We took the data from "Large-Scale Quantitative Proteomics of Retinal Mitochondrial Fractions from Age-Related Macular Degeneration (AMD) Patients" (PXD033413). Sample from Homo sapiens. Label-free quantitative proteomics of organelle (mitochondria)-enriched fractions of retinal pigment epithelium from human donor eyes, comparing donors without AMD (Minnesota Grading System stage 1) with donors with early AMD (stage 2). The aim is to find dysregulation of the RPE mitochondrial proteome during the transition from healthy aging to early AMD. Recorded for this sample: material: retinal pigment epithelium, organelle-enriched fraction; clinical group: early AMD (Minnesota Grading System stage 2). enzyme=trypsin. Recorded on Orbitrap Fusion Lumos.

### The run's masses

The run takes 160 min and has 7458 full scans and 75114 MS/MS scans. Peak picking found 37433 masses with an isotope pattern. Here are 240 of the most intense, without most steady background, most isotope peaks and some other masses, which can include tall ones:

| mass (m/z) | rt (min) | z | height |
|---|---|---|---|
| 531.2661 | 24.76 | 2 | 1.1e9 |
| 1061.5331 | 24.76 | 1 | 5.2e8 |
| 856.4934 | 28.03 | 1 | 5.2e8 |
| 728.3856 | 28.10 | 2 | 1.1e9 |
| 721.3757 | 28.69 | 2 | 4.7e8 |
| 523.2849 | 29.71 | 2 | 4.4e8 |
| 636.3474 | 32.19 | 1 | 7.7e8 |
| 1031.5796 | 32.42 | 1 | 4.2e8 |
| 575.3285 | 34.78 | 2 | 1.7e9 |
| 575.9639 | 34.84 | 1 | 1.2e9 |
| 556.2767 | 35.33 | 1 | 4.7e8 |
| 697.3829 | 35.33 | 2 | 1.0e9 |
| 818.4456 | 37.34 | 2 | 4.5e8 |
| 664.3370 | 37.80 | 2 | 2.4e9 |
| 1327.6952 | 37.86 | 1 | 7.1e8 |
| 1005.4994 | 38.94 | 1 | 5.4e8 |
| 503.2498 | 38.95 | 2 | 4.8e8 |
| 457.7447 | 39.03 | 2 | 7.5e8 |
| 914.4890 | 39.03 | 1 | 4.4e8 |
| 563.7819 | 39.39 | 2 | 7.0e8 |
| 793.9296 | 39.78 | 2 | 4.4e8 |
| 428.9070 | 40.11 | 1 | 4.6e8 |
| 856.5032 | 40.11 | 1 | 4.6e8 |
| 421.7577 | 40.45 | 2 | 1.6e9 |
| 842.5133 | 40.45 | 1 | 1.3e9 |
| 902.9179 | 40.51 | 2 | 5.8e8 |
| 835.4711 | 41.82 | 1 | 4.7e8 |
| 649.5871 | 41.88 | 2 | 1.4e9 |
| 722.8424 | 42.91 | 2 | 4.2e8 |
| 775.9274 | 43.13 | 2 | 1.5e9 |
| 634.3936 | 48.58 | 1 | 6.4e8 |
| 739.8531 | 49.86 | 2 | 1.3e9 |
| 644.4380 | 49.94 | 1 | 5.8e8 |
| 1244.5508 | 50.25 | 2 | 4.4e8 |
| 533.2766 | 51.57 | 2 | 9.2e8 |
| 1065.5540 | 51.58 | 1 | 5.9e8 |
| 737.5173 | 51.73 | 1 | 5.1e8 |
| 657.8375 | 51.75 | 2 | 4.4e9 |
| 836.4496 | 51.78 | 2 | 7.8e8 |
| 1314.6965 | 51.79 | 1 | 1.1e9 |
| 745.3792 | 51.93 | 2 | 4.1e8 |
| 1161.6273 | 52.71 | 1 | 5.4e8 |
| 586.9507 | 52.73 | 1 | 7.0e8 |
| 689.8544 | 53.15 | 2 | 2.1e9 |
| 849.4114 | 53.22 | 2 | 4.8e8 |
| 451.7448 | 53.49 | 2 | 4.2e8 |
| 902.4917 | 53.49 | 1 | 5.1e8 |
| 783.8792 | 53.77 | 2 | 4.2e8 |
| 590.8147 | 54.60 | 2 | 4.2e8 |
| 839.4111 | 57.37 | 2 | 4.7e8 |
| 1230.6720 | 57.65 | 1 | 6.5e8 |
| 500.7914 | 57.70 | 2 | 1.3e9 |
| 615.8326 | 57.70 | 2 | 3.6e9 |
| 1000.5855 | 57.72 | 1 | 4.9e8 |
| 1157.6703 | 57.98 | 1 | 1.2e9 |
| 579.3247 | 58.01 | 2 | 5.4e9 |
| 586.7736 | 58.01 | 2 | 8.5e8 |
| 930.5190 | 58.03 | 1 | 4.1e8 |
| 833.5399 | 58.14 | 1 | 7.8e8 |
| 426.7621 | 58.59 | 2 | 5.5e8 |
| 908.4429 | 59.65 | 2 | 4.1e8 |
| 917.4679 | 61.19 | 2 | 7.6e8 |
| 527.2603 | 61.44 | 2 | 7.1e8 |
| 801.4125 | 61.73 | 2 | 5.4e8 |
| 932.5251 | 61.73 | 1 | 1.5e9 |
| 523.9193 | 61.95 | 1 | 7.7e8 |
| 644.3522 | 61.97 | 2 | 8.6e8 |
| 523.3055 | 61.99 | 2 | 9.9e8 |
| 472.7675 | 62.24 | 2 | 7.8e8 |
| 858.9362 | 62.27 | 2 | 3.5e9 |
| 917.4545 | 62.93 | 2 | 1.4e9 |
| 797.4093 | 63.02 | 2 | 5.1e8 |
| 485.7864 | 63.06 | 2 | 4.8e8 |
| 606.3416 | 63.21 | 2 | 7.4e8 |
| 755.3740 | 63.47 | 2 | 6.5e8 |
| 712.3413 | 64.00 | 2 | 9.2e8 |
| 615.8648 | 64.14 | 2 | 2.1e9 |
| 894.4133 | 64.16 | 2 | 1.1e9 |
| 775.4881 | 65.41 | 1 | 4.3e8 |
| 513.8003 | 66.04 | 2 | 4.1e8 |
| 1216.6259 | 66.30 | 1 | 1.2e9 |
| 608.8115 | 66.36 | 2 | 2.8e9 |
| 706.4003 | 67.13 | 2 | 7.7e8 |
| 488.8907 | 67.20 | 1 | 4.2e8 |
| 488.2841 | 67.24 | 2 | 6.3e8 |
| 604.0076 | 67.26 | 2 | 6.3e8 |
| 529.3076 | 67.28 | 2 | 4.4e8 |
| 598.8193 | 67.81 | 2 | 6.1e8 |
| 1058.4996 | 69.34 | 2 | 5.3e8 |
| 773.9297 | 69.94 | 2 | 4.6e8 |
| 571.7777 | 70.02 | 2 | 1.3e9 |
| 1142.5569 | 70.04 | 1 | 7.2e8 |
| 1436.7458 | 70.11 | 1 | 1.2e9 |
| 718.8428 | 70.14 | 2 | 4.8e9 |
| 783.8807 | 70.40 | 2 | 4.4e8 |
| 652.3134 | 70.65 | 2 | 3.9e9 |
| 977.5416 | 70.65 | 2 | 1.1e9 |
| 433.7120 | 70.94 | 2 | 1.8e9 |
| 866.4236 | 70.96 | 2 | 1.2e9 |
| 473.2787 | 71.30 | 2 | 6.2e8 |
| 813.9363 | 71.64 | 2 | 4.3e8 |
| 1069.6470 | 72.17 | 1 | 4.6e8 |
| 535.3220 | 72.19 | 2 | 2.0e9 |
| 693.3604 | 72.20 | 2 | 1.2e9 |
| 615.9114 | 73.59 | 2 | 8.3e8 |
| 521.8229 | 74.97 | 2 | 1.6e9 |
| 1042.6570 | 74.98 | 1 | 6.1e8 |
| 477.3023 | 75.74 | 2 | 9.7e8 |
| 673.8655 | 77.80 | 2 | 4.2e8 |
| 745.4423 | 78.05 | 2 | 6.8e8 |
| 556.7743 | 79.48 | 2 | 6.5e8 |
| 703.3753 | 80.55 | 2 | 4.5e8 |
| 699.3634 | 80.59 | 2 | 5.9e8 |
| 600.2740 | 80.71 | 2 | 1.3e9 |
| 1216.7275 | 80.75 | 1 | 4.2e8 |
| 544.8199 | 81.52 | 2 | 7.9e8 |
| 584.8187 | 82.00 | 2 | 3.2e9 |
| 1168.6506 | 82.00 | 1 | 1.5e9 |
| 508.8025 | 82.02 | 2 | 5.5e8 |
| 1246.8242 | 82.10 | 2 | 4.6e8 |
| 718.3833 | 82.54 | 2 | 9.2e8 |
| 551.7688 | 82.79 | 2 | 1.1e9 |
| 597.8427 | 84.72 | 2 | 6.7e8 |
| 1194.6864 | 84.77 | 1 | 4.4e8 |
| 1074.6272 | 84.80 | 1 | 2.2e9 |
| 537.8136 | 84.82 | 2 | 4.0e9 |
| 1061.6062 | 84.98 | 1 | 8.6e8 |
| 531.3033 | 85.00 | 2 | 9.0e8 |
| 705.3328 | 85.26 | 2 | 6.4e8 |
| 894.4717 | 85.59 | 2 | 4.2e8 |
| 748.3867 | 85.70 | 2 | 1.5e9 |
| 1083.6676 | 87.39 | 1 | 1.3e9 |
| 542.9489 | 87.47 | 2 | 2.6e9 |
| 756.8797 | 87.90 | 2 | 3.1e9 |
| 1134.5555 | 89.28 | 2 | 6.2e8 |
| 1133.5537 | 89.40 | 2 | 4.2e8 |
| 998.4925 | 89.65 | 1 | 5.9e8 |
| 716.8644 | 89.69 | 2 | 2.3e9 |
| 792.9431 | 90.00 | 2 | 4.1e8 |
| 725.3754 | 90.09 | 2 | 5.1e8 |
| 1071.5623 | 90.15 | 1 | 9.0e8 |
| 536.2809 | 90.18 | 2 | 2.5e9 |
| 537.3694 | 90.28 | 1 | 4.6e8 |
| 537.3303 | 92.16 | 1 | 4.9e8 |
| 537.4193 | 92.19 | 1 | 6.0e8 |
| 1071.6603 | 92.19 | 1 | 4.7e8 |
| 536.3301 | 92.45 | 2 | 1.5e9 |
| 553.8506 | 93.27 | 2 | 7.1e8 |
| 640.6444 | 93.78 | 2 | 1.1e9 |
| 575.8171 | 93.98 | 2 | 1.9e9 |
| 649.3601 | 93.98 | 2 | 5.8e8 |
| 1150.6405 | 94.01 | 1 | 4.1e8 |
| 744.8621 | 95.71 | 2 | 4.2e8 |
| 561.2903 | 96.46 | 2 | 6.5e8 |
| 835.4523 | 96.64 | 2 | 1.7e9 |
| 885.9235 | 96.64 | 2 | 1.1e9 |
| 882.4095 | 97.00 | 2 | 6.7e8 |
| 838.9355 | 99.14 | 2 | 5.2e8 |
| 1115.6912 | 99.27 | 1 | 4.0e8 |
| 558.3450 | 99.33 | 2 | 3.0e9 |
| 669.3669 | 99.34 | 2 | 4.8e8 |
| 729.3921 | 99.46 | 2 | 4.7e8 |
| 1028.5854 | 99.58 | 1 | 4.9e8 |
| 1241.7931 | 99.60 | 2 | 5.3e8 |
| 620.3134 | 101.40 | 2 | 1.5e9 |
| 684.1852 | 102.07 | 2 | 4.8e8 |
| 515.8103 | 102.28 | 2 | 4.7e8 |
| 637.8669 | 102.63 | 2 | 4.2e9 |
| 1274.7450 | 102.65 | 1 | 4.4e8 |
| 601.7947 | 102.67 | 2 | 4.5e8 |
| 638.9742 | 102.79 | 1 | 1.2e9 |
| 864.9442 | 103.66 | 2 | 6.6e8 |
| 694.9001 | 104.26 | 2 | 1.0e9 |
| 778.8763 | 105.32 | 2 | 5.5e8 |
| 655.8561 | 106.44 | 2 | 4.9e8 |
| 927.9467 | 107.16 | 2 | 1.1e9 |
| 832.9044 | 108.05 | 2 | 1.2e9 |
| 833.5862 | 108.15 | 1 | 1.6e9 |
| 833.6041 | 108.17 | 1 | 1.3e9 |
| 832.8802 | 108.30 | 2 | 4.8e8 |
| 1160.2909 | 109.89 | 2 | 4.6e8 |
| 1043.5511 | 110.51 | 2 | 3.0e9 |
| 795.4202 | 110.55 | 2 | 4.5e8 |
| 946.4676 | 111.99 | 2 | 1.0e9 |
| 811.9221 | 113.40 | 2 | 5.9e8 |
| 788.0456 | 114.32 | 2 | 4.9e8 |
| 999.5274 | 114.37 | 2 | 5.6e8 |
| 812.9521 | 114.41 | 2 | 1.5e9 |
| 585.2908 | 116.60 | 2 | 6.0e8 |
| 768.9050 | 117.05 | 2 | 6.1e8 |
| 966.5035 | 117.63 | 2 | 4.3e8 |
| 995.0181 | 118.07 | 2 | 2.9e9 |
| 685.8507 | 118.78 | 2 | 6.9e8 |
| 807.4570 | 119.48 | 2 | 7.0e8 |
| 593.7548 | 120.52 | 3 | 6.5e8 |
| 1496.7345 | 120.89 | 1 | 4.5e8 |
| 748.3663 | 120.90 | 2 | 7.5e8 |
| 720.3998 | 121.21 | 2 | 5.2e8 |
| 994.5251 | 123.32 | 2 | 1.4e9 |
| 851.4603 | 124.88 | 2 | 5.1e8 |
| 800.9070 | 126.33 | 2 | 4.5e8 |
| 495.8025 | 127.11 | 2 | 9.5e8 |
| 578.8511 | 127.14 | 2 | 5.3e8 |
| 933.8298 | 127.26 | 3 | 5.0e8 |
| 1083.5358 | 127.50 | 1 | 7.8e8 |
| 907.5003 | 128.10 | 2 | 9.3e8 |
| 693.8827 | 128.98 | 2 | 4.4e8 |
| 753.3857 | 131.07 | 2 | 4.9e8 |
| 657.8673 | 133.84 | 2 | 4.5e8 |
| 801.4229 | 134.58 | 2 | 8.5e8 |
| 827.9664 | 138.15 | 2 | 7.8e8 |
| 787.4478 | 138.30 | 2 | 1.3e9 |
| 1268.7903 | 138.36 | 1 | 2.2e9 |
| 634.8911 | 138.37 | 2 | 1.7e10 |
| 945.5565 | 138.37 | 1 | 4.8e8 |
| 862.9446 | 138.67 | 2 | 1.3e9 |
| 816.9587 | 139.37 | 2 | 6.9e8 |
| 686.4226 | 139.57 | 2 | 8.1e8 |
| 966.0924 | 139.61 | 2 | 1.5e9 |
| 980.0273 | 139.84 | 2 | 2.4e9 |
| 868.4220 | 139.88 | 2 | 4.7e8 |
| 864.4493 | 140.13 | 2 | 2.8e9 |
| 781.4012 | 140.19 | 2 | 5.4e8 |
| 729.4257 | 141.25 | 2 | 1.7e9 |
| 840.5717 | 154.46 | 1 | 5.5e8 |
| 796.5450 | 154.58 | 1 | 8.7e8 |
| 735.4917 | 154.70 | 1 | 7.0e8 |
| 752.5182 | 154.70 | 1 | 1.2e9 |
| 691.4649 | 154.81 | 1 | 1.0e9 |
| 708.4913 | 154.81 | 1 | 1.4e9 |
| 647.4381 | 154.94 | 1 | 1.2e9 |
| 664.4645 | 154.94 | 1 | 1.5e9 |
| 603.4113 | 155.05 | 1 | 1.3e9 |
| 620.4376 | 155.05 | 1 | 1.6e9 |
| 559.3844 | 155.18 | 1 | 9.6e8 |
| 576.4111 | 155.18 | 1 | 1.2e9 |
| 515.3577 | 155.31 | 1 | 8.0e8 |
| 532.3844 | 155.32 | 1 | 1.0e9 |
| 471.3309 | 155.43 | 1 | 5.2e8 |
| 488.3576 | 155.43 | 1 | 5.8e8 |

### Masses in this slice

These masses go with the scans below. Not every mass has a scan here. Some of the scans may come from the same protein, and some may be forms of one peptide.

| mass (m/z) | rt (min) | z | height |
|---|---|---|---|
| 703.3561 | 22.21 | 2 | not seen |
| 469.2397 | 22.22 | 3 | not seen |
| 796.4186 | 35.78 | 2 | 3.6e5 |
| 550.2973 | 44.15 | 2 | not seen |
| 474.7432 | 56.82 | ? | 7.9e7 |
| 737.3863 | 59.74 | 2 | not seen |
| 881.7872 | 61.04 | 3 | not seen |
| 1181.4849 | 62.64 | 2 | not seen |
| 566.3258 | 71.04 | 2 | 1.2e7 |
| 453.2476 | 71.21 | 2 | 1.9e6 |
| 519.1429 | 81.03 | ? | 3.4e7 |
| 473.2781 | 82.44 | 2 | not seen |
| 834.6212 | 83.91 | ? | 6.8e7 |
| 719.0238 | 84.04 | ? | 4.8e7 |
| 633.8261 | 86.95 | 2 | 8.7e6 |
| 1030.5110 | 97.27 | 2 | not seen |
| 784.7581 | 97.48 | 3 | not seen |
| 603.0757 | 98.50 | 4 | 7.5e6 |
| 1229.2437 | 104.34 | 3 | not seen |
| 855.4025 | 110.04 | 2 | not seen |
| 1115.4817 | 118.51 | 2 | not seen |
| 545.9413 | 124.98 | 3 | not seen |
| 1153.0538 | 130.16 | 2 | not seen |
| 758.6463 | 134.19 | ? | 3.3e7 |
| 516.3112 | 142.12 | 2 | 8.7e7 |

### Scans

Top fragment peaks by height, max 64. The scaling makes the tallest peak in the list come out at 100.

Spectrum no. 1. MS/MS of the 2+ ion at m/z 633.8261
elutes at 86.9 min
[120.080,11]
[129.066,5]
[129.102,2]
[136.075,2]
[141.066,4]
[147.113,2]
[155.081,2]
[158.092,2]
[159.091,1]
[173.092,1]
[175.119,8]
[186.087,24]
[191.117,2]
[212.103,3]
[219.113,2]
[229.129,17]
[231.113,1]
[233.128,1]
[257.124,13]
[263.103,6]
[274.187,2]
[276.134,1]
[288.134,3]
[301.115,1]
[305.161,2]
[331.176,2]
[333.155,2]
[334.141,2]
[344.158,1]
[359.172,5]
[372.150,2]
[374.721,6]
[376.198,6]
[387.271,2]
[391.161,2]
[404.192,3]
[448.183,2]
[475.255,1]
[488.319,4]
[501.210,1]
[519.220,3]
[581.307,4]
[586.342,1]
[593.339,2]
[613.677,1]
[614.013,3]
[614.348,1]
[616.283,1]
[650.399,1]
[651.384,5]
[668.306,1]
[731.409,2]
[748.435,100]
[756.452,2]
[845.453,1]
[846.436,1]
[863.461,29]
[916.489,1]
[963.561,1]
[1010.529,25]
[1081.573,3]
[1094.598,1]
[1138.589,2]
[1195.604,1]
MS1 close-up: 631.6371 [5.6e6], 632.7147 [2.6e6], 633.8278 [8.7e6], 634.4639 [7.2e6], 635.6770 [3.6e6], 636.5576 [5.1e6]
Peptide call: AGGAFDPYTLVR
Match confidence: 99%
Peak identities: 120.080 (immonium F), 129.066 (b2+), 136.075 (immonium Y), 158.092 (a3+), 175.119 (y1+), 186.087 (b3+), 191.117 (int AF-CO), 219.113 (int AF), 229.129 (a4+), 257.124 (b4+), 263.103 (int FD), 274.187 (y2+), 276.134 (int GAF), 333.155 (int GGAF), 334.141 (int AFD), 374.721 (y6++), 376.198 (a5+), 387.271 (y3+), 391.161 (int GAFD), 404.192 (b5+), 475.255 (int PYTL), 488.319 (y4+), 501.210 (b6-H2O+), 519.220 (b6+), 651.384 (y5+), 731.409 (y6-NH3+), 748.435 (y6+), 845.453 (y7-H2O+), 846.436 (y7-NH3+), 863.461 (y7+), 1010.529 (y8+), 1081.573 (y9+), 1138.589 (y10+), 1195.604 (y11+)

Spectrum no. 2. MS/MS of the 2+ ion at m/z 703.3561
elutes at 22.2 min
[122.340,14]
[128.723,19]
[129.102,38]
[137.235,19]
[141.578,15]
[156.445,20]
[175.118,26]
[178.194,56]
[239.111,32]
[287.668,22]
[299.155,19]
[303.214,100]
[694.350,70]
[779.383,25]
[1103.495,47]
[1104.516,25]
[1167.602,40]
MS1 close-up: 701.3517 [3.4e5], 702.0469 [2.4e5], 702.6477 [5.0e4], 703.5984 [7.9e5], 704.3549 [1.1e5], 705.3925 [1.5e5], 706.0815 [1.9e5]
Peptide call: HTFLQHHSDKR
Match confidence: 90%
Peak identities: 175.118 (y1+), 239.111 (b2+), 303.214 (y2+), 694.350 (precursor-H2O++), 779.383 (y6+), 1103.495 (b9+), 1167.602 (y9+)

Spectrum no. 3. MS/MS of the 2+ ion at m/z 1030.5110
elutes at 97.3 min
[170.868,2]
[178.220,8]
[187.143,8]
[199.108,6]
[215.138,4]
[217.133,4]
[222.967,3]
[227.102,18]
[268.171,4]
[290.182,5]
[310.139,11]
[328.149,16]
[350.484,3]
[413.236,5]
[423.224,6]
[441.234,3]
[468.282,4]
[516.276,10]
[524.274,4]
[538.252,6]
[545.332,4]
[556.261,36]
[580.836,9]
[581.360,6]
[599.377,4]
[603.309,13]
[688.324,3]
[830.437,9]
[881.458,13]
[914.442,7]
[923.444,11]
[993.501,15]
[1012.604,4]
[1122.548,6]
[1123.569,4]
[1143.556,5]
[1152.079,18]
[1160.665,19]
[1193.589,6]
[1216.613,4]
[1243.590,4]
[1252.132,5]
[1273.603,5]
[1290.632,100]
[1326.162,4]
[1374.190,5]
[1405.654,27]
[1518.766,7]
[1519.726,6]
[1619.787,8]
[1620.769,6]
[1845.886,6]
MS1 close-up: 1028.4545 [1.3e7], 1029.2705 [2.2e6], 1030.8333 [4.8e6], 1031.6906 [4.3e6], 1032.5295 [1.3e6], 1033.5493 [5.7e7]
Peptide call: TLPETLDPAEYNISPETR(+14.02)
Match confidence: 75%
Other contenders: TLPETLDPAEYNISPE(+14.02)TR (15%)
The fragments leave the site open.
Peak identities under the best match: 187.143 (a2+), 199.108 (int PE-CO), 215.138 (b2+), 227.102 (int PE), 290.182 (y2+), 310.139 (int PET-H2O), 328.149 (int PET), 413.236 (a4+), 423.224 (b4-H2O+), 441.234 (b4+), 516.276 (y4+), 524.274 (b5-H2O+), 556.261 (int PETLD), 603.309 (y5+), 830.437 (y7+), 914.442 (y16-H2O++), 923.444 (y16++), 993.501 (y8+), 1122.548 (y9+), 1193.589 (y10+), 1273.603 (y11-NH3+), 1290.632 (y11+), 1405.654 (y12+), 1619.787 (y14+), 1845.886 (y16+)

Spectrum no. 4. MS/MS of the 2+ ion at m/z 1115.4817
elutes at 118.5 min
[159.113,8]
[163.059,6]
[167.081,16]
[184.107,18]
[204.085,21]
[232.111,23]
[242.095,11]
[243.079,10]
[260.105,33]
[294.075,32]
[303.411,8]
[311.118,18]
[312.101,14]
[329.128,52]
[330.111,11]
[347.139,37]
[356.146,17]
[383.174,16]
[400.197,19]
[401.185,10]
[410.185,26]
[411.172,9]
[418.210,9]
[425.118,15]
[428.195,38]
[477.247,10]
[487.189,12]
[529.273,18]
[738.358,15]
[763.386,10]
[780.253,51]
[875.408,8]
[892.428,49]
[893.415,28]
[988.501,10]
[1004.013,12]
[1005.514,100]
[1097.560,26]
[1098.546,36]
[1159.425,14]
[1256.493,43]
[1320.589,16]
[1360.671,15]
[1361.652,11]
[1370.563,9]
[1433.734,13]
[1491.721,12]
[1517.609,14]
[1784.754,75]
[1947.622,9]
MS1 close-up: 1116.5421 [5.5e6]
Peptide call: QMSVPGIFNPHEIPEEMC(+57.02)D
Match confidence: 99%
Peak identities: 232.111 (a2+), 242.095 (b2-H2O+), 243.079 (b2-NH3+), 260.105 (b2+), 294.075 (y2+), 329.128 (b3-H2O+), 330.111 (b3-NH3+), 347.139 (b3+), 356.146 (int PEE), 425.118 (y3+), 428.195 (b4-H2O+), 477.247 (int PHEI), 487.189 (int PEEM), 529.273 (int PGIFN), 780.253 (y6+), 1159.425 (y9+), 1256.493 (y10+), 1320.589 (b12-NH3+), 1517.609 (y12+), 1784.754 (y15+)

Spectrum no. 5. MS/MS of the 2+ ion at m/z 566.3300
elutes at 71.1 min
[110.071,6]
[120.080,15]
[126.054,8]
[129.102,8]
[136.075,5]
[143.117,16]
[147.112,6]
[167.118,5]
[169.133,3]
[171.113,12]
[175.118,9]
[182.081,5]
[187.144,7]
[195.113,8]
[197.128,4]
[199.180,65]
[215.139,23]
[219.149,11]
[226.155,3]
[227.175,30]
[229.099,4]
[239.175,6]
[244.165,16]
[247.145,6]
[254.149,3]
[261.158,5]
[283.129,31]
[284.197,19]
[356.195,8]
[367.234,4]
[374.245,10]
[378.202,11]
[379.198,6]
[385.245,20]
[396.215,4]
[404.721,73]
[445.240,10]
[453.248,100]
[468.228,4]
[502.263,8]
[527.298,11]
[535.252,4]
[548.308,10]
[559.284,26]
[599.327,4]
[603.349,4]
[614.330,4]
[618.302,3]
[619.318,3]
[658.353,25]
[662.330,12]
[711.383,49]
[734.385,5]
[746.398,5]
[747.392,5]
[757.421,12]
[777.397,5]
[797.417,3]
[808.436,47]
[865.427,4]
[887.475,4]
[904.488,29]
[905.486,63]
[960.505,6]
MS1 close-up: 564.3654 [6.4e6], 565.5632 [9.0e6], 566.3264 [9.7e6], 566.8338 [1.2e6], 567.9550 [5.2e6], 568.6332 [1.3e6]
Peptide call: ILPPPSPWPK
Match confidence: 99%
Peak identities: 129.102 (y1-H2O+), 147.112 (y1+), 167.118 (int PP-CO), 195.113 (int PP), 199.180 (a2+), 226.155 (y2-H2O+), 227.175 (b2+), 244.165 (y2+), 356.195 (y6++), 379.198 (int PPPS), 404.721 (y7++), 453.248 (y8++), 527.298 (y4+), 614.330 (y5+), 662.330 (int PPPSPW), 711.383 (y6+), 808.436 (y7+), 887.475 (y8-H2O+), 905.486 (y8+)
Probable co-eluting peptide: IIFVVGGPGSGK [z=2] - 374.245 (b3+), 445.240 (y5+), 502.263 (y6+), 559.284 (y7+), 658.353 (y8+), 757.421 (y9+), 904.488 (y10+)

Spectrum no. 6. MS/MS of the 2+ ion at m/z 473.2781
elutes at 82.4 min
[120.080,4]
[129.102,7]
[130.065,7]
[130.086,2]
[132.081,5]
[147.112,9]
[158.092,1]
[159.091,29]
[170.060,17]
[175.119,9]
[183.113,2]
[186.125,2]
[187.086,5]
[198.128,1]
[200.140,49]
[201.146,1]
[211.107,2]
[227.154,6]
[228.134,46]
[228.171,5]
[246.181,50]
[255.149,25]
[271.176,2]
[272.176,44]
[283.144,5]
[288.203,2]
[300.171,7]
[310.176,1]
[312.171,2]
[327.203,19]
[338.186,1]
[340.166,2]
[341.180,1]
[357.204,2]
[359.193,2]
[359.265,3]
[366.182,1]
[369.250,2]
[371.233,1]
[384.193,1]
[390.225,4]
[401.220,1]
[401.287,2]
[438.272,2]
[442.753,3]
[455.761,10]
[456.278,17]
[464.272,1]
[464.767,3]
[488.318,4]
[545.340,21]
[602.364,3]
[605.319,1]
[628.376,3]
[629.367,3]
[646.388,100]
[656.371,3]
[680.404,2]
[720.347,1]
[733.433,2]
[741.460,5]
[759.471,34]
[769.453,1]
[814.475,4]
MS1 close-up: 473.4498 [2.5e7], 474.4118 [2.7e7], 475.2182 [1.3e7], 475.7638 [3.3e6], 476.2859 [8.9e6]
Peptide call: WLNKEKK
Match confidence: 75%
Peak identities: 129.102 (y1-H2O+), 130.086 (y1-NH3+), 147.112 (y1+), 159.091 (immonium W), 272.176 (a2+), 300.171 (b2+), 371.233 (y6-H2O++), 464.272 (precursor-H2O++), 464.767 (precursor-NH3++), 628.376 (y5-H2O+), 629.367 (y5-NH3+), 646.388 (y5+), 741.460 (y6-H2O+), 759.471 (y6+)

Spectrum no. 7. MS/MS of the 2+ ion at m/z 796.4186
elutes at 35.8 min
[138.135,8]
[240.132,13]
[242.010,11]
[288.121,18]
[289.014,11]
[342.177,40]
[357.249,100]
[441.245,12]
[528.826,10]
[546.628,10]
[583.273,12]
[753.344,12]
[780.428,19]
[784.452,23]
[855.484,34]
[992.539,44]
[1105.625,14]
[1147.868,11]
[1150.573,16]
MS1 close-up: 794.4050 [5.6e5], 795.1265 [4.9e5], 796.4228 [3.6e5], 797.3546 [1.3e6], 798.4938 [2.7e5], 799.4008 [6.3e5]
Peptide call: TGEAQIHAHLVRPY
Match confidence: 90%
Peak identities: 288.121 (b3+), 583.273 (b6-NH3+), 784.452 (y6+), 855.484 (y7+), 992.539 (y8+), 1105.625 (y9+)

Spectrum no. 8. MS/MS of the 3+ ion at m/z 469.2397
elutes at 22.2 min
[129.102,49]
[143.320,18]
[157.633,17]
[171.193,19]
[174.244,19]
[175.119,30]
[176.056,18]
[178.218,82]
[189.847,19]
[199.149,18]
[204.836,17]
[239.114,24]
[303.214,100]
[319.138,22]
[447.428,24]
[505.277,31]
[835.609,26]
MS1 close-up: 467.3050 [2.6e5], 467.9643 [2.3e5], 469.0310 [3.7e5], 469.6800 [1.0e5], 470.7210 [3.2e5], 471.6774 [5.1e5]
The same neutral mass as scan 2, in a different charge state and at about the same time. Recurring here: scan 2's b2+, y1+ and y2+.
Peptide call: HTFLQHHSDKR
Match confidence: 90%
Peak identities: 175.119 (y1+), 239.114 (b2+), 303.214 (y2+), 505.277 (y4+)

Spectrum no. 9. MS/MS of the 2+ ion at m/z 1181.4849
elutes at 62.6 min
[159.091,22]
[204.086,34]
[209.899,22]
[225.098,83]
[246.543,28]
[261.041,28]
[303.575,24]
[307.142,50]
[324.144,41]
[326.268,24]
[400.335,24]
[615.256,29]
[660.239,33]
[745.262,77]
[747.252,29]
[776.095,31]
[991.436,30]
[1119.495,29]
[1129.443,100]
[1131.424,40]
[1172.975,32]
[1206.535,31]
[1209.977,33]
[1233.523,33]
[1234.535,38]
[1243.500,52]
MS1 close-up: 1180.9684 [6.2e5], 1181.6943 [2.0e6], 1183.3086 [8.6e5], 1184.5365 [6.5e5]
Peptide call: HSFQDTQFQNPTWC(+57.02)DYC(+57.02)K
Match confidence: 90%
Peak identities: 159.091 (immonium W), 225.098 (b2+), 307.142 (y2+), 615.256 (b5+), 660.239 (int PTWC(+57.02)D), 745.262 (y5+), 991.436 (b8+), 1119.495 (b9+), 1129.443 (y8+), 1172.975 (precursor-NH3++), 1233.523 (b10+), 1234.535 (b10+ isotope), 1243.500 (y9+)

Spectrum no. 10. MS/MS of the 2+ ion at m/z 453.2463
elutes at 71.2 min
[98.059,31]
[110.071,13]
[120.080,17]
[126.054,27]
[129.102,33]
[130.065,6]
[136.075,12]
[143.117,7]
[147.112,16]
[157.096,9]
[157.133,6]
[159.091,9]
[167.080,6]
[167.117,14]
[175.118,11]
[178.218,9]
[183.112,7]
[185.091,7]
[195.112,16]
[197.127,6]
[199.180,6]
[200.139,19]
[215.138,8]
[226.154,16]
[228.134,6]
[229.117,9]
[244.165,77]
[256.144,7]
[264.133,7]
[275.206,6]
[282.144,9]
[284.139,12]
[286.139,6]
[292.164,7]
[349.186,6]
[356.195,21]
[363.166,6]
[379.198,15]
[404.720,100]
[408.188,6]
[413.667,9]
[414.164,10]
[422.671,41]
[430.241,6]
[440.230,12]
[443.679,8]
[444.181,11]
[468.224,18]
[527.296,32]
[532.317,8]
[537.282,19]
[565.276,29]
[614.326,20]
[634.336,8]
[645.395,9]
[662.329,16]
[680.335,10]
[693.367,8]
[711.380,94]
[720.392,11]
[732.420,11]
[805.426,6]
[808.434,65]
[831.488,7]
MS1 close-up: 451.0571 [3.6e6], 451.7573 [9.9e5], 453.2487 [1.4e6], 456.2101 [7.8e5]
Compared with scan 5, this peptide measures about 226.17 Da lighter. The peaks in common include that scan's y1+, y2+, y4+, y5+, y6+, y6++, y7+ and y7++.
Peptide call: PPPSPWPK
Match confidence: 99%
Peak identities: 129.102 (y1-H2O+), 147.112 (y1+), 157.096 (int PS-CO), 159.091 (immonium W), 167.080 (int PS-H2O), 167.117 (a2+), 185.091 (int PS), 195.112 (b2+), 226.154 (y2-H2O+), 244.165 (y2+), 256.144 (int PW-CO), 264.133 (int PPS-H2O), 282.144 (int PPS), 284.139 (int PW), 292.164 (b3+), 356.195 (y6++), 379.198 (b4+), 404.720 (y7++), 430.241 (y3+), 468.224 (int PSPW), 527.296 (y4+), 565.276 (int PPSPW), 614.326 (y5+), 634.336 (a6+), 662.329 (b6+), 693.367 (y6-H2O+), 711.380 (y6+), 808.434 (y7+)

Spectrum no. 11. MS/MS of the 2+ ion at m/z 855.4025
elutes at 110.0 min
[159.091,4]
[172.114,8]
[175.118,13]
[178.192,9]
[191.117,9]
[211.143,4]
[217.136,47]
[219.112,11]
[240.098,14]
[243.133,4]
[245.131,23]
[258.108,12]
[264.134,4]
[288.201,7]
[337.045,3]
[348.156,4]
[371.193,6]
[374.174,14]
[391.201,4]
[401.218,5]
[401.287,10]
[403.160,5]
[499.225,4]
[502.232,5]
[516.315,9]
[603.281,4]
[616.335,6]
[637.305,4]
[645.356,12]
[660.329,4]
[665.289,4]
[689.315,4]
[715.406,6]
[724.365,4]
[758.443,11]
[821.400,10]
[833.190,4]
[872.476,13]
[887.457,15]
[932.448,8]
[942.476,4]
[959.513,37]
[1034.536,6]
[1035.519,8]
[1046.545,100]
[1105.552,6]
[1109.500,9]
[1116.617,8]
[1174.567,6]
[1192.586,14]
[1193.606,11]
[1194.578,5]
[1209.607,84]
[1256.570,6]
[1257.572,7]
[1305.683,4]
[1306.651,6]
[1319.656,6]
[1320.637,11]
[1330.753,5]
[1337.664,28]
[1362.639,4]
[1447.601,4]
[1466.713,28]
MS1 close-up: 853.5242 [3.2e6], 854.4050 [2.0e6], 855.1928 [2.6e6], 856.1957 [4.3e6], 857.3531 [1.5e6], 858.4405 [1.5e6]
Peptide call: FAESTEISELSHNFV
Match confidence: 75%
Peak identities: 191.117 (a2+), 219.112 (b2+), 348.156 (b3+), 499.225 (y4-NH3+), 603.281 (y5+), 665.289 (b6+), 932.448 (y8+), 1174.567 (y10+), 1362.639 (y12+)

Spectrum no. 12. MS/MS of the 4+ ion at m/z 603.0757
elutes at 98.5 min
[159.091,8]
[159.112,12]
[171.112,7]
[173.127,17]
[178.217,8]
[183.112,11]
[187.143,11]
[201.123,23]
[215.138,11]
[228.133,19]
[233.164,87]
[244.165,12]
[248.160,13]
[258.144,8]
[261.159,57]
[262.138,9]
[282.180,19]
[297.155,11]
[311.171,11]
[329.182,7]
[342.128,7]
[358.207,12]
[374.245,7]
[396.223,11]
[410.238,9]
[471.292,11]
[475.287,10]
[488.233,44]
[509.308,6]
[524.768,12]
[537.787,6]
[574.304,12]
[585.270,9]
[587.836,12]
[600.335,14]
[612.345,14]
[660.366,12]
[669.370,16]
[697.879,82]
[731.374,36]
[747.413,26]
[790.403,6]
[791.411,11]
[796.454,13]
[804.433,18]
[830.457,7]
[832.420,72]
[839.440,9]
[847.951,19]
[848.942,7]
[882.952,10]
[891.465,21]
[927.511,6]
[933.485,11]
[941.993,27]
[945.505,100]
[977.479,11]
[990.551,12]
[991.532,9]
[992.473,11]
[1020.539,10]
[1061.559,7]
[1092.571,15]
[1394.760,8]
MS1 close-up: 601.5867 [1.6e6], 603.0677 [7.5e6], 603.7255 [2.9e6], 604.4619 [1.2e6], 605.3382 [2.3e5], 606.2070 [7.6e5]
Peptide call: ISVAGVTSSNVGYLAH(+57.02)AIHQVTK
Match confidence: 75%
Peak identities: 173.127 (a2+), 183.112 (b2-H2O+), 201.123 (b2+), 228.133 (int VAG), 248.160 (y2+), 258.144 (int SVA), 282.180 (b3-H2O+), 311.171 (int QVT-H2O), 329.182 (int QVT), 410.238 (b5-H2O+), 475.287 (y4+), 509.308 (b6-H2O+), 587.836 (y10++), 612.345 (y5+), 660.366 (y11-H2O++), 669.370 (y11++), 697.879 (y12++), 747.413 (y13++), 804.433 (y14++), 839.440 (y15-NH3++), 847.951 (y15++), 882.952 (y16-NH3++), 891.465 (y16++), 933.485 (y17-NH3++), 941.993 (y17++), 990.551 (y8+), 991.532 (y18++), 1394.760 (y12+)

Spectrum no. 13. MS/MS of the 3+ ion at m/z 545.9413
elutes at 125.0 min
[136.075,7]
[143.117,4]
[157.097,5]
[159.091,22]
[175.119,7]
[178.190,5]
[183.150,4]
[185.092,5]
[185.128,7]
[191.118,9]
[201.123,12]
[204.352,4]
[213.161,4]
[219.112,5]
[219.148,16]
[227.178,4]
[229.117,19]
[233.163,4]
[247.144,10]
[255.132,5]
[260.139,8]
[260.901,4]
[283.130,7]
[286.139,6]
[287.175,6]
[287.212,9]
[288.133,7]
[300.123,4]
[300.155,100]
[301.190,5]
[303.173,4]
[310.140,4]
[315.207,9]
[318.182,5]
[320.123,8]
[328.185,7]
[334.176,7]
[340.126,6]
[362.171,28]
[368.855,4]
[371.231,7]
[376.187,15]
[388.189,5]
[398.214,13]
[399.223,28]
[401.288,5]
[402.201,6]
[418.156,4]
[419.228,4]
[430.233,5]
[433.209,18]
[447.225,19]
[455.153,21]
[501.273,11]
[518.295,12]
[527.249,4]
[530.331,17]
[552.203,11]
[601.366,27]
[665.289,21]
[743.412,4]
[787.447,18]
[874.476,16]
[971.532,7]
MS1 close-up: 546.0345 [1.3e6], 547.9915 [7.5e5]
Peptide call: DSHDPLPSWAELLR
Match confidence: 99%
Peak identities: 159.091 (immonium W), 175.119 (y1+), 301.190 (y5++), 340.126 (b3+), 401.288 (y3+), 455.153 (b4+), 530.331 (y4+), 552.203 (b5+), 601.366 (y5+), 665.289 (b6+), 787.447 (y6+), 874.476 (y7+), 971.532 (y8+)

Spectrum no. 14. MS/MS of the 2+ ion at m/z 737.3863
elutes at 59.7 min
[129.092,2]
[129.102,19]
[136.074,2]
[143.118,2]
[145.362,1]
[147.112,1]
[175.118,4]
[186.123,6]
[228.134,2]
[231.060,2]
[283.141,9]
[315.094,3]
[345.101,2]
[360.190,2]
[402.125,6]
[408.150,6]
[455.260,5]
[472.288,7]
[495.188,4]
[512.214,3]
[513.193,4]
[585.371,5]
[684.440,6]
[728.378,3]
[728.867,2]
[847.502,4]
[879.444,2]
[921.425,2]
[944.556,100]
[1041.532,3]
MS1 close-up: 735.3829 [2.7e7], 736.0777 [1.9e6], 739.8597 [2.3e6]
Peptide call: DDNGKPYVLPSVR(+14.02)
Match confidence: 35%
Peak identities: 136.074 (immonium Y), 186.123 (int GK), 231.060 (b2+), 345.101 (b3+), 360.190 (int PYV), 402.125 (b4+), 455.260 (y4-NH3+), 472.288 (y4+), 512.214 (b5-H2O+), 513.193 (b5-NH3+), 585.371 (y5+), 684.440 (y6+), 728.378 (precursor-H2O++), 847.502 (y7+), 944.556 (y8+)

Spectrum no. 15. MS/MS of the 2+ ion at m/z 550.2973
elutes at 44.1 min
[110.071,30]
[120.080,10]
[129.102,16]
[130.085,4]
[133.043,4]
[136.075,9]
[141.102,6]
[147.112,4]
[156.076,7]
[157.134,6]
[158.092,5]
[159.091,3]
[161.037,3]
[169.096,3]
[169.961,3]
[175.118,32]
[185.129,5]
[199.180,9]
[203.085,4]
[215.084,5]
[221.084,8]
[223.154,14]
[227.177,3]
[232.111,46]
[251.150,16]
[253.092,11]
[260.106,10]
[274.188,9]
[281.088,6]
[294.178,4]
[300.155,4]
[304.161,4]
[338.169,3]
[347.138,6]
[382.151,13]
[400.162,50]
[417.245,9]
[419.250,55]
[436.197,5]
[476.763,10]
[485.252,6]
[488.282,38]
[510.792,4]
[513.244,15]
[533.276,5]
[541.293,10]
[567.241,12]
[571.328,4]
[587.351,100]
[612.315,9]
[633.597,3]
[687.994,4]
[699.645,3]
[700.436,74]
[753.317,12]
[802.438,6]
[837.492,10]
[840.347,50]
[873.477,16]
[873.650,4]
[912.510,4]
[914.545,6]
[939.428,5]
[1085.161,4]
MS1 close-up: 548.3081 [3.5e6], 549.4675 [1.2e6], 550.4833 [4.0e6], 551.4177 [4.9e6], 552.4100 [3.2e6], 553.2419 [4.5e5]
Peptide call: FDHLVAIER
Match confidence: 99%
Peak identities: 110.071 (immonium H), 120.080 (immonium F), 157.134 (int AI-CO), 158.092 (y1-NH3+), 175.118 (y1+), 185.129 (int AI), 223.154 (int HL-CO), 251.150 (int HL), 253.092 (int DH), 294.178 (y5++), 304.161 (y2+), 382.151 (b3-H2O+), 400.162 (b3+), 417.245 (y3+), 419.250 (y7++), 476.763 (y8++), 485.252 (a4+), 488.282 (y4+), 513.244 (b4+), 541.293 (precursor-H2O++), 587.351 (y5+), 612.315 (b5+), 700.436 (y6+), 837.492 (y7+)

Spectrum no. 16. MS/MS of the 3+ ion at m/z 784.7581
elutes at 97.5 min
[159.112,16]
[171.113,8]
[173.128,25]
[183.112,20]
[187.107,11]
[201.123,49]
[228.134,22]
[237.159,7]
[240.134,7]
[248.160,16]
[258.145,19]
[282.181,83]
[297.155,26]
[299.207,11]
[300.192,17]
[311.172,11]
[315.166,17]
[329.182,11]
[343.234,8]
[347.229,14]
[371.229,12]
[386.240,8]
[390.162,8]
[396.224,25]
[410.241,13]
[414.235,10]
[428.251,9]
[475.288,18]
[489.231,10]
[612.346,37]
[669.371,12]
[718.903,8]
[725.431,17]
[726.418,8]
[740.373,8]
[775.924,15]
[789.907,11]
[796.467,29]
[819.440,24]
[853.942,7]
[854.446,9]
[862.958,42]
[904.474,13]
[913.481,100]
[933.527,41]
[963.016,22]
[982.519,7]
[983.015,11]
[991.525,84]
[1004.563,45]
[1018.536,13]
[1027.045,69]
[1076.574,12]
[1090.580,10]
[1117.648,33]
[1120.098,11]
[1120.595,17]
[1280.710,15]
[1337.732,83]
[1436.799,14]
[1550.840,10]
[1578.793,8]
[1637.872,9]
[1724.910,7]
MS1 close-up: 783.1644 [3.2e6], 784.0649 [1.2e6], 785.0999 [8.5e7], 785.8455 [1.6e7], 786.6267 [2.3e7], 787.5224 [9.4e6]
Peptide call: ISVAGVTSSNVGYLAHAIHQVTK
Match confidence: 99%
Peak identities: 159.112 (int SV-CO), 171.113 (int VA), 173.128 (a2+), 183.112 (b2-H2O+), 187.107 (int SV), 201.123 (b2+), 228.134 (int QV), 240.134 (int SVA-H2O), 248.160 (y2+), 258.145 (int SVA), 282.181 (b3-H2O+), 300.192 (b3+), 311.172 (int QVT-H2O), 315.166 (int SVAG), 329.182 (int QVT), 343.234 (a4+), 347.229 (y3+), 371.229 (b4+), 390.162 (int TSSN), 410.241 (b5-H2O+), 428.251 (b5+), 475.288 (y4+), 612.346 (y5+), 669.371 (y12++), 718.903 (y13++), 725.431 (y6+), 775.924 (y14++), 796.467 (y7+), 819.440 (y15++), 854.446 (y16-NH3++), 862.958 (y16++), 904.474 (y17-H2O++), 913.481 (y17++), 933.527 (y8+), 963.016 (y18++), 982.519 (y19-H2O++), 983.015 (y19-NH3++), 991.525 (y19++), 1004.563 (y9+), 1018.536 (y20-NH3++), 1027.045 (y20++), 1076.574 (y21++), 1117.648 (y10+), 1120.098 (y22++), 1120.595 (y22++ isotope), 1280.710 (y11+), 1337.732 (y12+), 1436.799 (y13+), 1550.840 (y14+), 1637.872 (y15+), 1724.910 (y16+)

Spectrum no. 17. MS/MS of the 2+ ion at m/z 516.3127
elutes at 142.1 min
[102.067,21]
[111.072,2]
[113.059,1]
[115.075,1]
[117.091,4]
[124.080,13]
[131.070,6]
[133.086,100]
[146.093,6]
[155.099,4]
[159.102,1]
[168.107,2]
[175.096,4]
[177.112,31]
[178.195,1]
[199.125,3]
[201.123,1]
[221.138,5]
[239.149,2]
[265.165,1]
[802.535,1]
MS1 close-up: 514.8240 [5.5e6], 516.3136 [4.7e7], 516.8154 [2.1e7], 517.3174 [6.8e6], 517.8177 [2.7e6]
Peptide call: ETRASVIKK
Match confidence: 60%
Peak identities: -

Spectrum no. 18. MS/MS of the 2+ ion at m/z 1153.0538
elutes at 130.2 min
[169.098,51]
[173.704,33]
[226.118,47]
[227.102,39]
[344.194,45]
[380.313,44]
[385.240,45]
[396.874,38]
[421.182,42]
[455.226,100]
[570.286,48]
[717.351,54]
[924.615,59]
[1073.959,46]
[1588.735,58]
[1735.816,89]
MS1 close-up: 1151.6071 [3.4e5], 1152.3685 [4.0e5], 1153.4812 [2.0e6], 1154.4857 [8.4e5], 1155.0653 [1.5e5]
Peptide call: FKDLSFQEEYSTLFPASAQP
Match confidence: 60%
Peak identities: 169.098 (int PA), 226.118 (y2-H2O+), 227.102 (y2-NH3+), 455.226 (y5-H2O+), 570.286 (y6+), 717.351 (y7+), 1588.735 (b13+), 1735.816 (b14+)

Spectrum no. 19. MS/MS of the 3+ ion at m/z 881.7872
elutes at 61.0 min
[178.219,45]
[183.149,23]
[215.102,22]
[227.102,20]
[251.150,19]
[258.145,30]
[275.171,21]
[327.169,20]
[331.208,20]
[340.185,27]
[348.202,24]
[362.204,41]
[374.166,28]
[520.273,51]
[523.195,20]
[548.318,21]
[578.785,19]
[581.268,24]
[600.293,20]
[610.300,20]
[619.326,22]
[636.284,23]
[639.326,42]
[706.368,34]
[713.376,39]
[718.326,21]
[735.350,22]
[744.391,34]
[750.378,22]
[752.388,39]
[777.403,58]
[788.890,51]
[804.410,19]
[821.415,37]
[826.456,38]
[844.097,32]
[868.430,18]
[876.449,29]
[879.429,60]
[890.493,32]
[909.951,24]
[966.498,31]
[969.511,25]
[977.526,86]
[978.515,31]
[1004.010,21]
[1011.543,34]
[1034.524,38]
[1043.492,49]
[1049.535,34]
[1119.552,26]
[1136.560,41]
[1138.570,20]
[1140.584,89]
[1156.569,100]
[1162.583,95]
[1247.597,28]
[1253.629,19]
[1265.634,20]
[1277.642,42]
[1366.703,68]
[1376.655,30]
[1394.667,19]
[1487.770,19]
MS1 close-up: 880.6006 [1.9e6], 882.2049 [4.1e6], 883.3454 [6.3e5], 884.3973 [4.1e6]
Peptide call: IPEVHHISQDPLHYSIASVSASQK
Match confidence: 99%
Peak identities: 183.149 (a2+), 227.102 (int PE), 251.150 (int HI), 258.145 (y2-NH3+), 275.171 (y2+), 340.185 (b3+), 348.202 (int PLH), 362.204 (y3+), 374.166 (int SASQ), 520.273 (y5+), 578.785 (b10++), 639.326 (y12++), 706.368 (y7+), 713.376 (b6+), 744.391 (y14++), 752.388 (b13++), 777.403 (y8+), 826.456 (b7+), 844.097 (y23+++), 868.430 (b15-H2O++), 890.493 (y9+), 969.511 (b17++), 977.526 (y10+), 1004.010 (b18-H2O++), 1034.524 (y19++), 1138.570 (b10-H2O+), 1140.584 (y11+), 1156.569 (b10+), 1253.629 (b11+), 1265.634 (y23++), 1277.642 (y12+), 1366.703 (b12+), 1487.770 (y14+)

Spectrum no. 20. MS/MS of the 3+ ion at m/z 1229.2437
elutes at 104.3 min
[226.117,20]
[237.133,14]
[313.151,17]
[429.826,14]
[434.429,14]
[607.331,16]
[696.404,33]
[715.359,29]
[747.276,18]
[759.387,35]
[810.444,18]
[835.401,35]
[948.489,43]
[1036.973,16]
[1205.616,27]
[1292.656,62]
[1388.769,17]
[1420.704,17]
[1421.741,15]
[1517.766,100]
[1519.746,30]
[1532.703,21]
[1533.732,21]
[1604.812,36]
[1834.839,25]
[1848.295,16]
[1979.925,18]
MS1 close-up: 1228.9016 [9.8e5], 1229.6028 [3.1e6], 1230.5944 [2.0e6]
Peptide call: TDGKELAGTMDGEGTLFQTESPQSGSILTEETEVK
Match confidence: 60%
Peak identities: 226.117 (int PQ), 313.151 (int SPQ), 715.359 (b7+), 759.387 (y14++), 835.401 (y7+), 948.489 (y8+), 1205.616 (y11+), 1292.656 (y12+), 1420.704 (y13+), 1517.766 (y14+), 1532.703 (b30-NH3++), 1604.812 (y15+)

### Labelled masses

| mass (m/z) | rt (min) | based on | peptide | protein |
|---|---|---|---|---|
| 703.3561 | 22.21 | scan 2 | HTFLQHHSDKR | PDGFRB |
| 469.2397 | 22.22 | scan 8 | HTFLQHHSDKR | PDGFRB |
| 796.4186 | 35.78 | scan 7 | TGEAQIHAHLVRPY | POFUT1 |
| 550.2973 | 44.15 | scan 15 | FDHLVAIER | DGLUCY |
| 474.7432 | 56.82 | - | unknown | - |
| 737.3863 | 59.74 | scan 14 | DDNGKPYVLPSVR(+14.02) (only a guess) | GOT2, if the peptide is right |
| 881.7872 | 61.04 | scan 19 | IPEVHHISQDPLHYSIASVSASQK | DGLUCY |
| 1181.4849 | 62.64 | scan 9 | HSFQDTQFQNPTWC(+57.02)DYC(+57.02)K | PDZD8 |
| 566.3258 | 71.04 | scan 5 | ILPPPSPWPK | GGA2 |
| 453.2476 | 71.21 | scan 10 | PPPSPWPK | GGA2 |
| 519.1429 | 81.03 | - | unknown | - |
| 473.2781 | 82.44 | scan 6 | WLNKEKK (uncertain) | IRF2, if the peptide is right |
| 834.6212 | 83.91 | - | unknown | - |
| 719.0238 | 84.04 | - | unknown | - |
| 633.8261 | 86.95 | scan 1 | AGGAFDPYTLVR | SYNGR1 (or a close relative) |
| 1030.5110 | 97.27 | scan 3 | TLPETLDPAEYNISPETR(+14.02) (site uncertain) | NDUFB4 |
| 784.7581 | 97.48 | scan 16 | ISVAGVTSSNVGYLAHAIHQVTK | GOT2 |
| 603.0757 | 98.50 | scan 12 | ISVAGVTSSNVGYLAH(+57.02)AIHQVTK (uncertain) | GOT2, if the peptide is right |
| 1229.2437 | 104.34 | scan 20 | TDGKELAGTMDGEGTLFQTESPQSGSILTEETEVK (uncertain) | PBXIP1, if the peptide is right |
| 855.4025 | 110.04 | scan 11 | FAESTEISELSHNFV (uncertain) | TXNDC12, if the peptide is right |
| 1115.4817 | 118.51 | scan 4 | QMSVPGIFNPHEIPEEMC(+57.02)D | XPO1 |
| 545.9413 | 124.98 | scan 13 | DSHDPLPSWAELLR | PBXIP1 |
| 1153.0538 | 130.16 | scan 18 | FKDLSFQEEYSTLFPASAQP (uncertain) | SYNGR1 (or a close relative), if the peptide is right |
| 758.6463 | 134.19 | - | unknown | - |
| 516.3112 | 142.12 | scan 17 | ETRASVIKK (uncertain) | IRF2, if the peptide is right |

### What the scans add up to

- Scans 5 and 10: 2 peptides of ADP-ribosylation factor-binding protein GGA2 (GGA2, Q9UJY4). These scans cover residues 172-181 of its 613 residues.
- Scans 15 and 19: 2 peptides of D-glutamate cyclase, mitochondrial (DGLUCY, Q7Z3D6). These scans cover residues 271-294 and 428-436 of its 616 residues.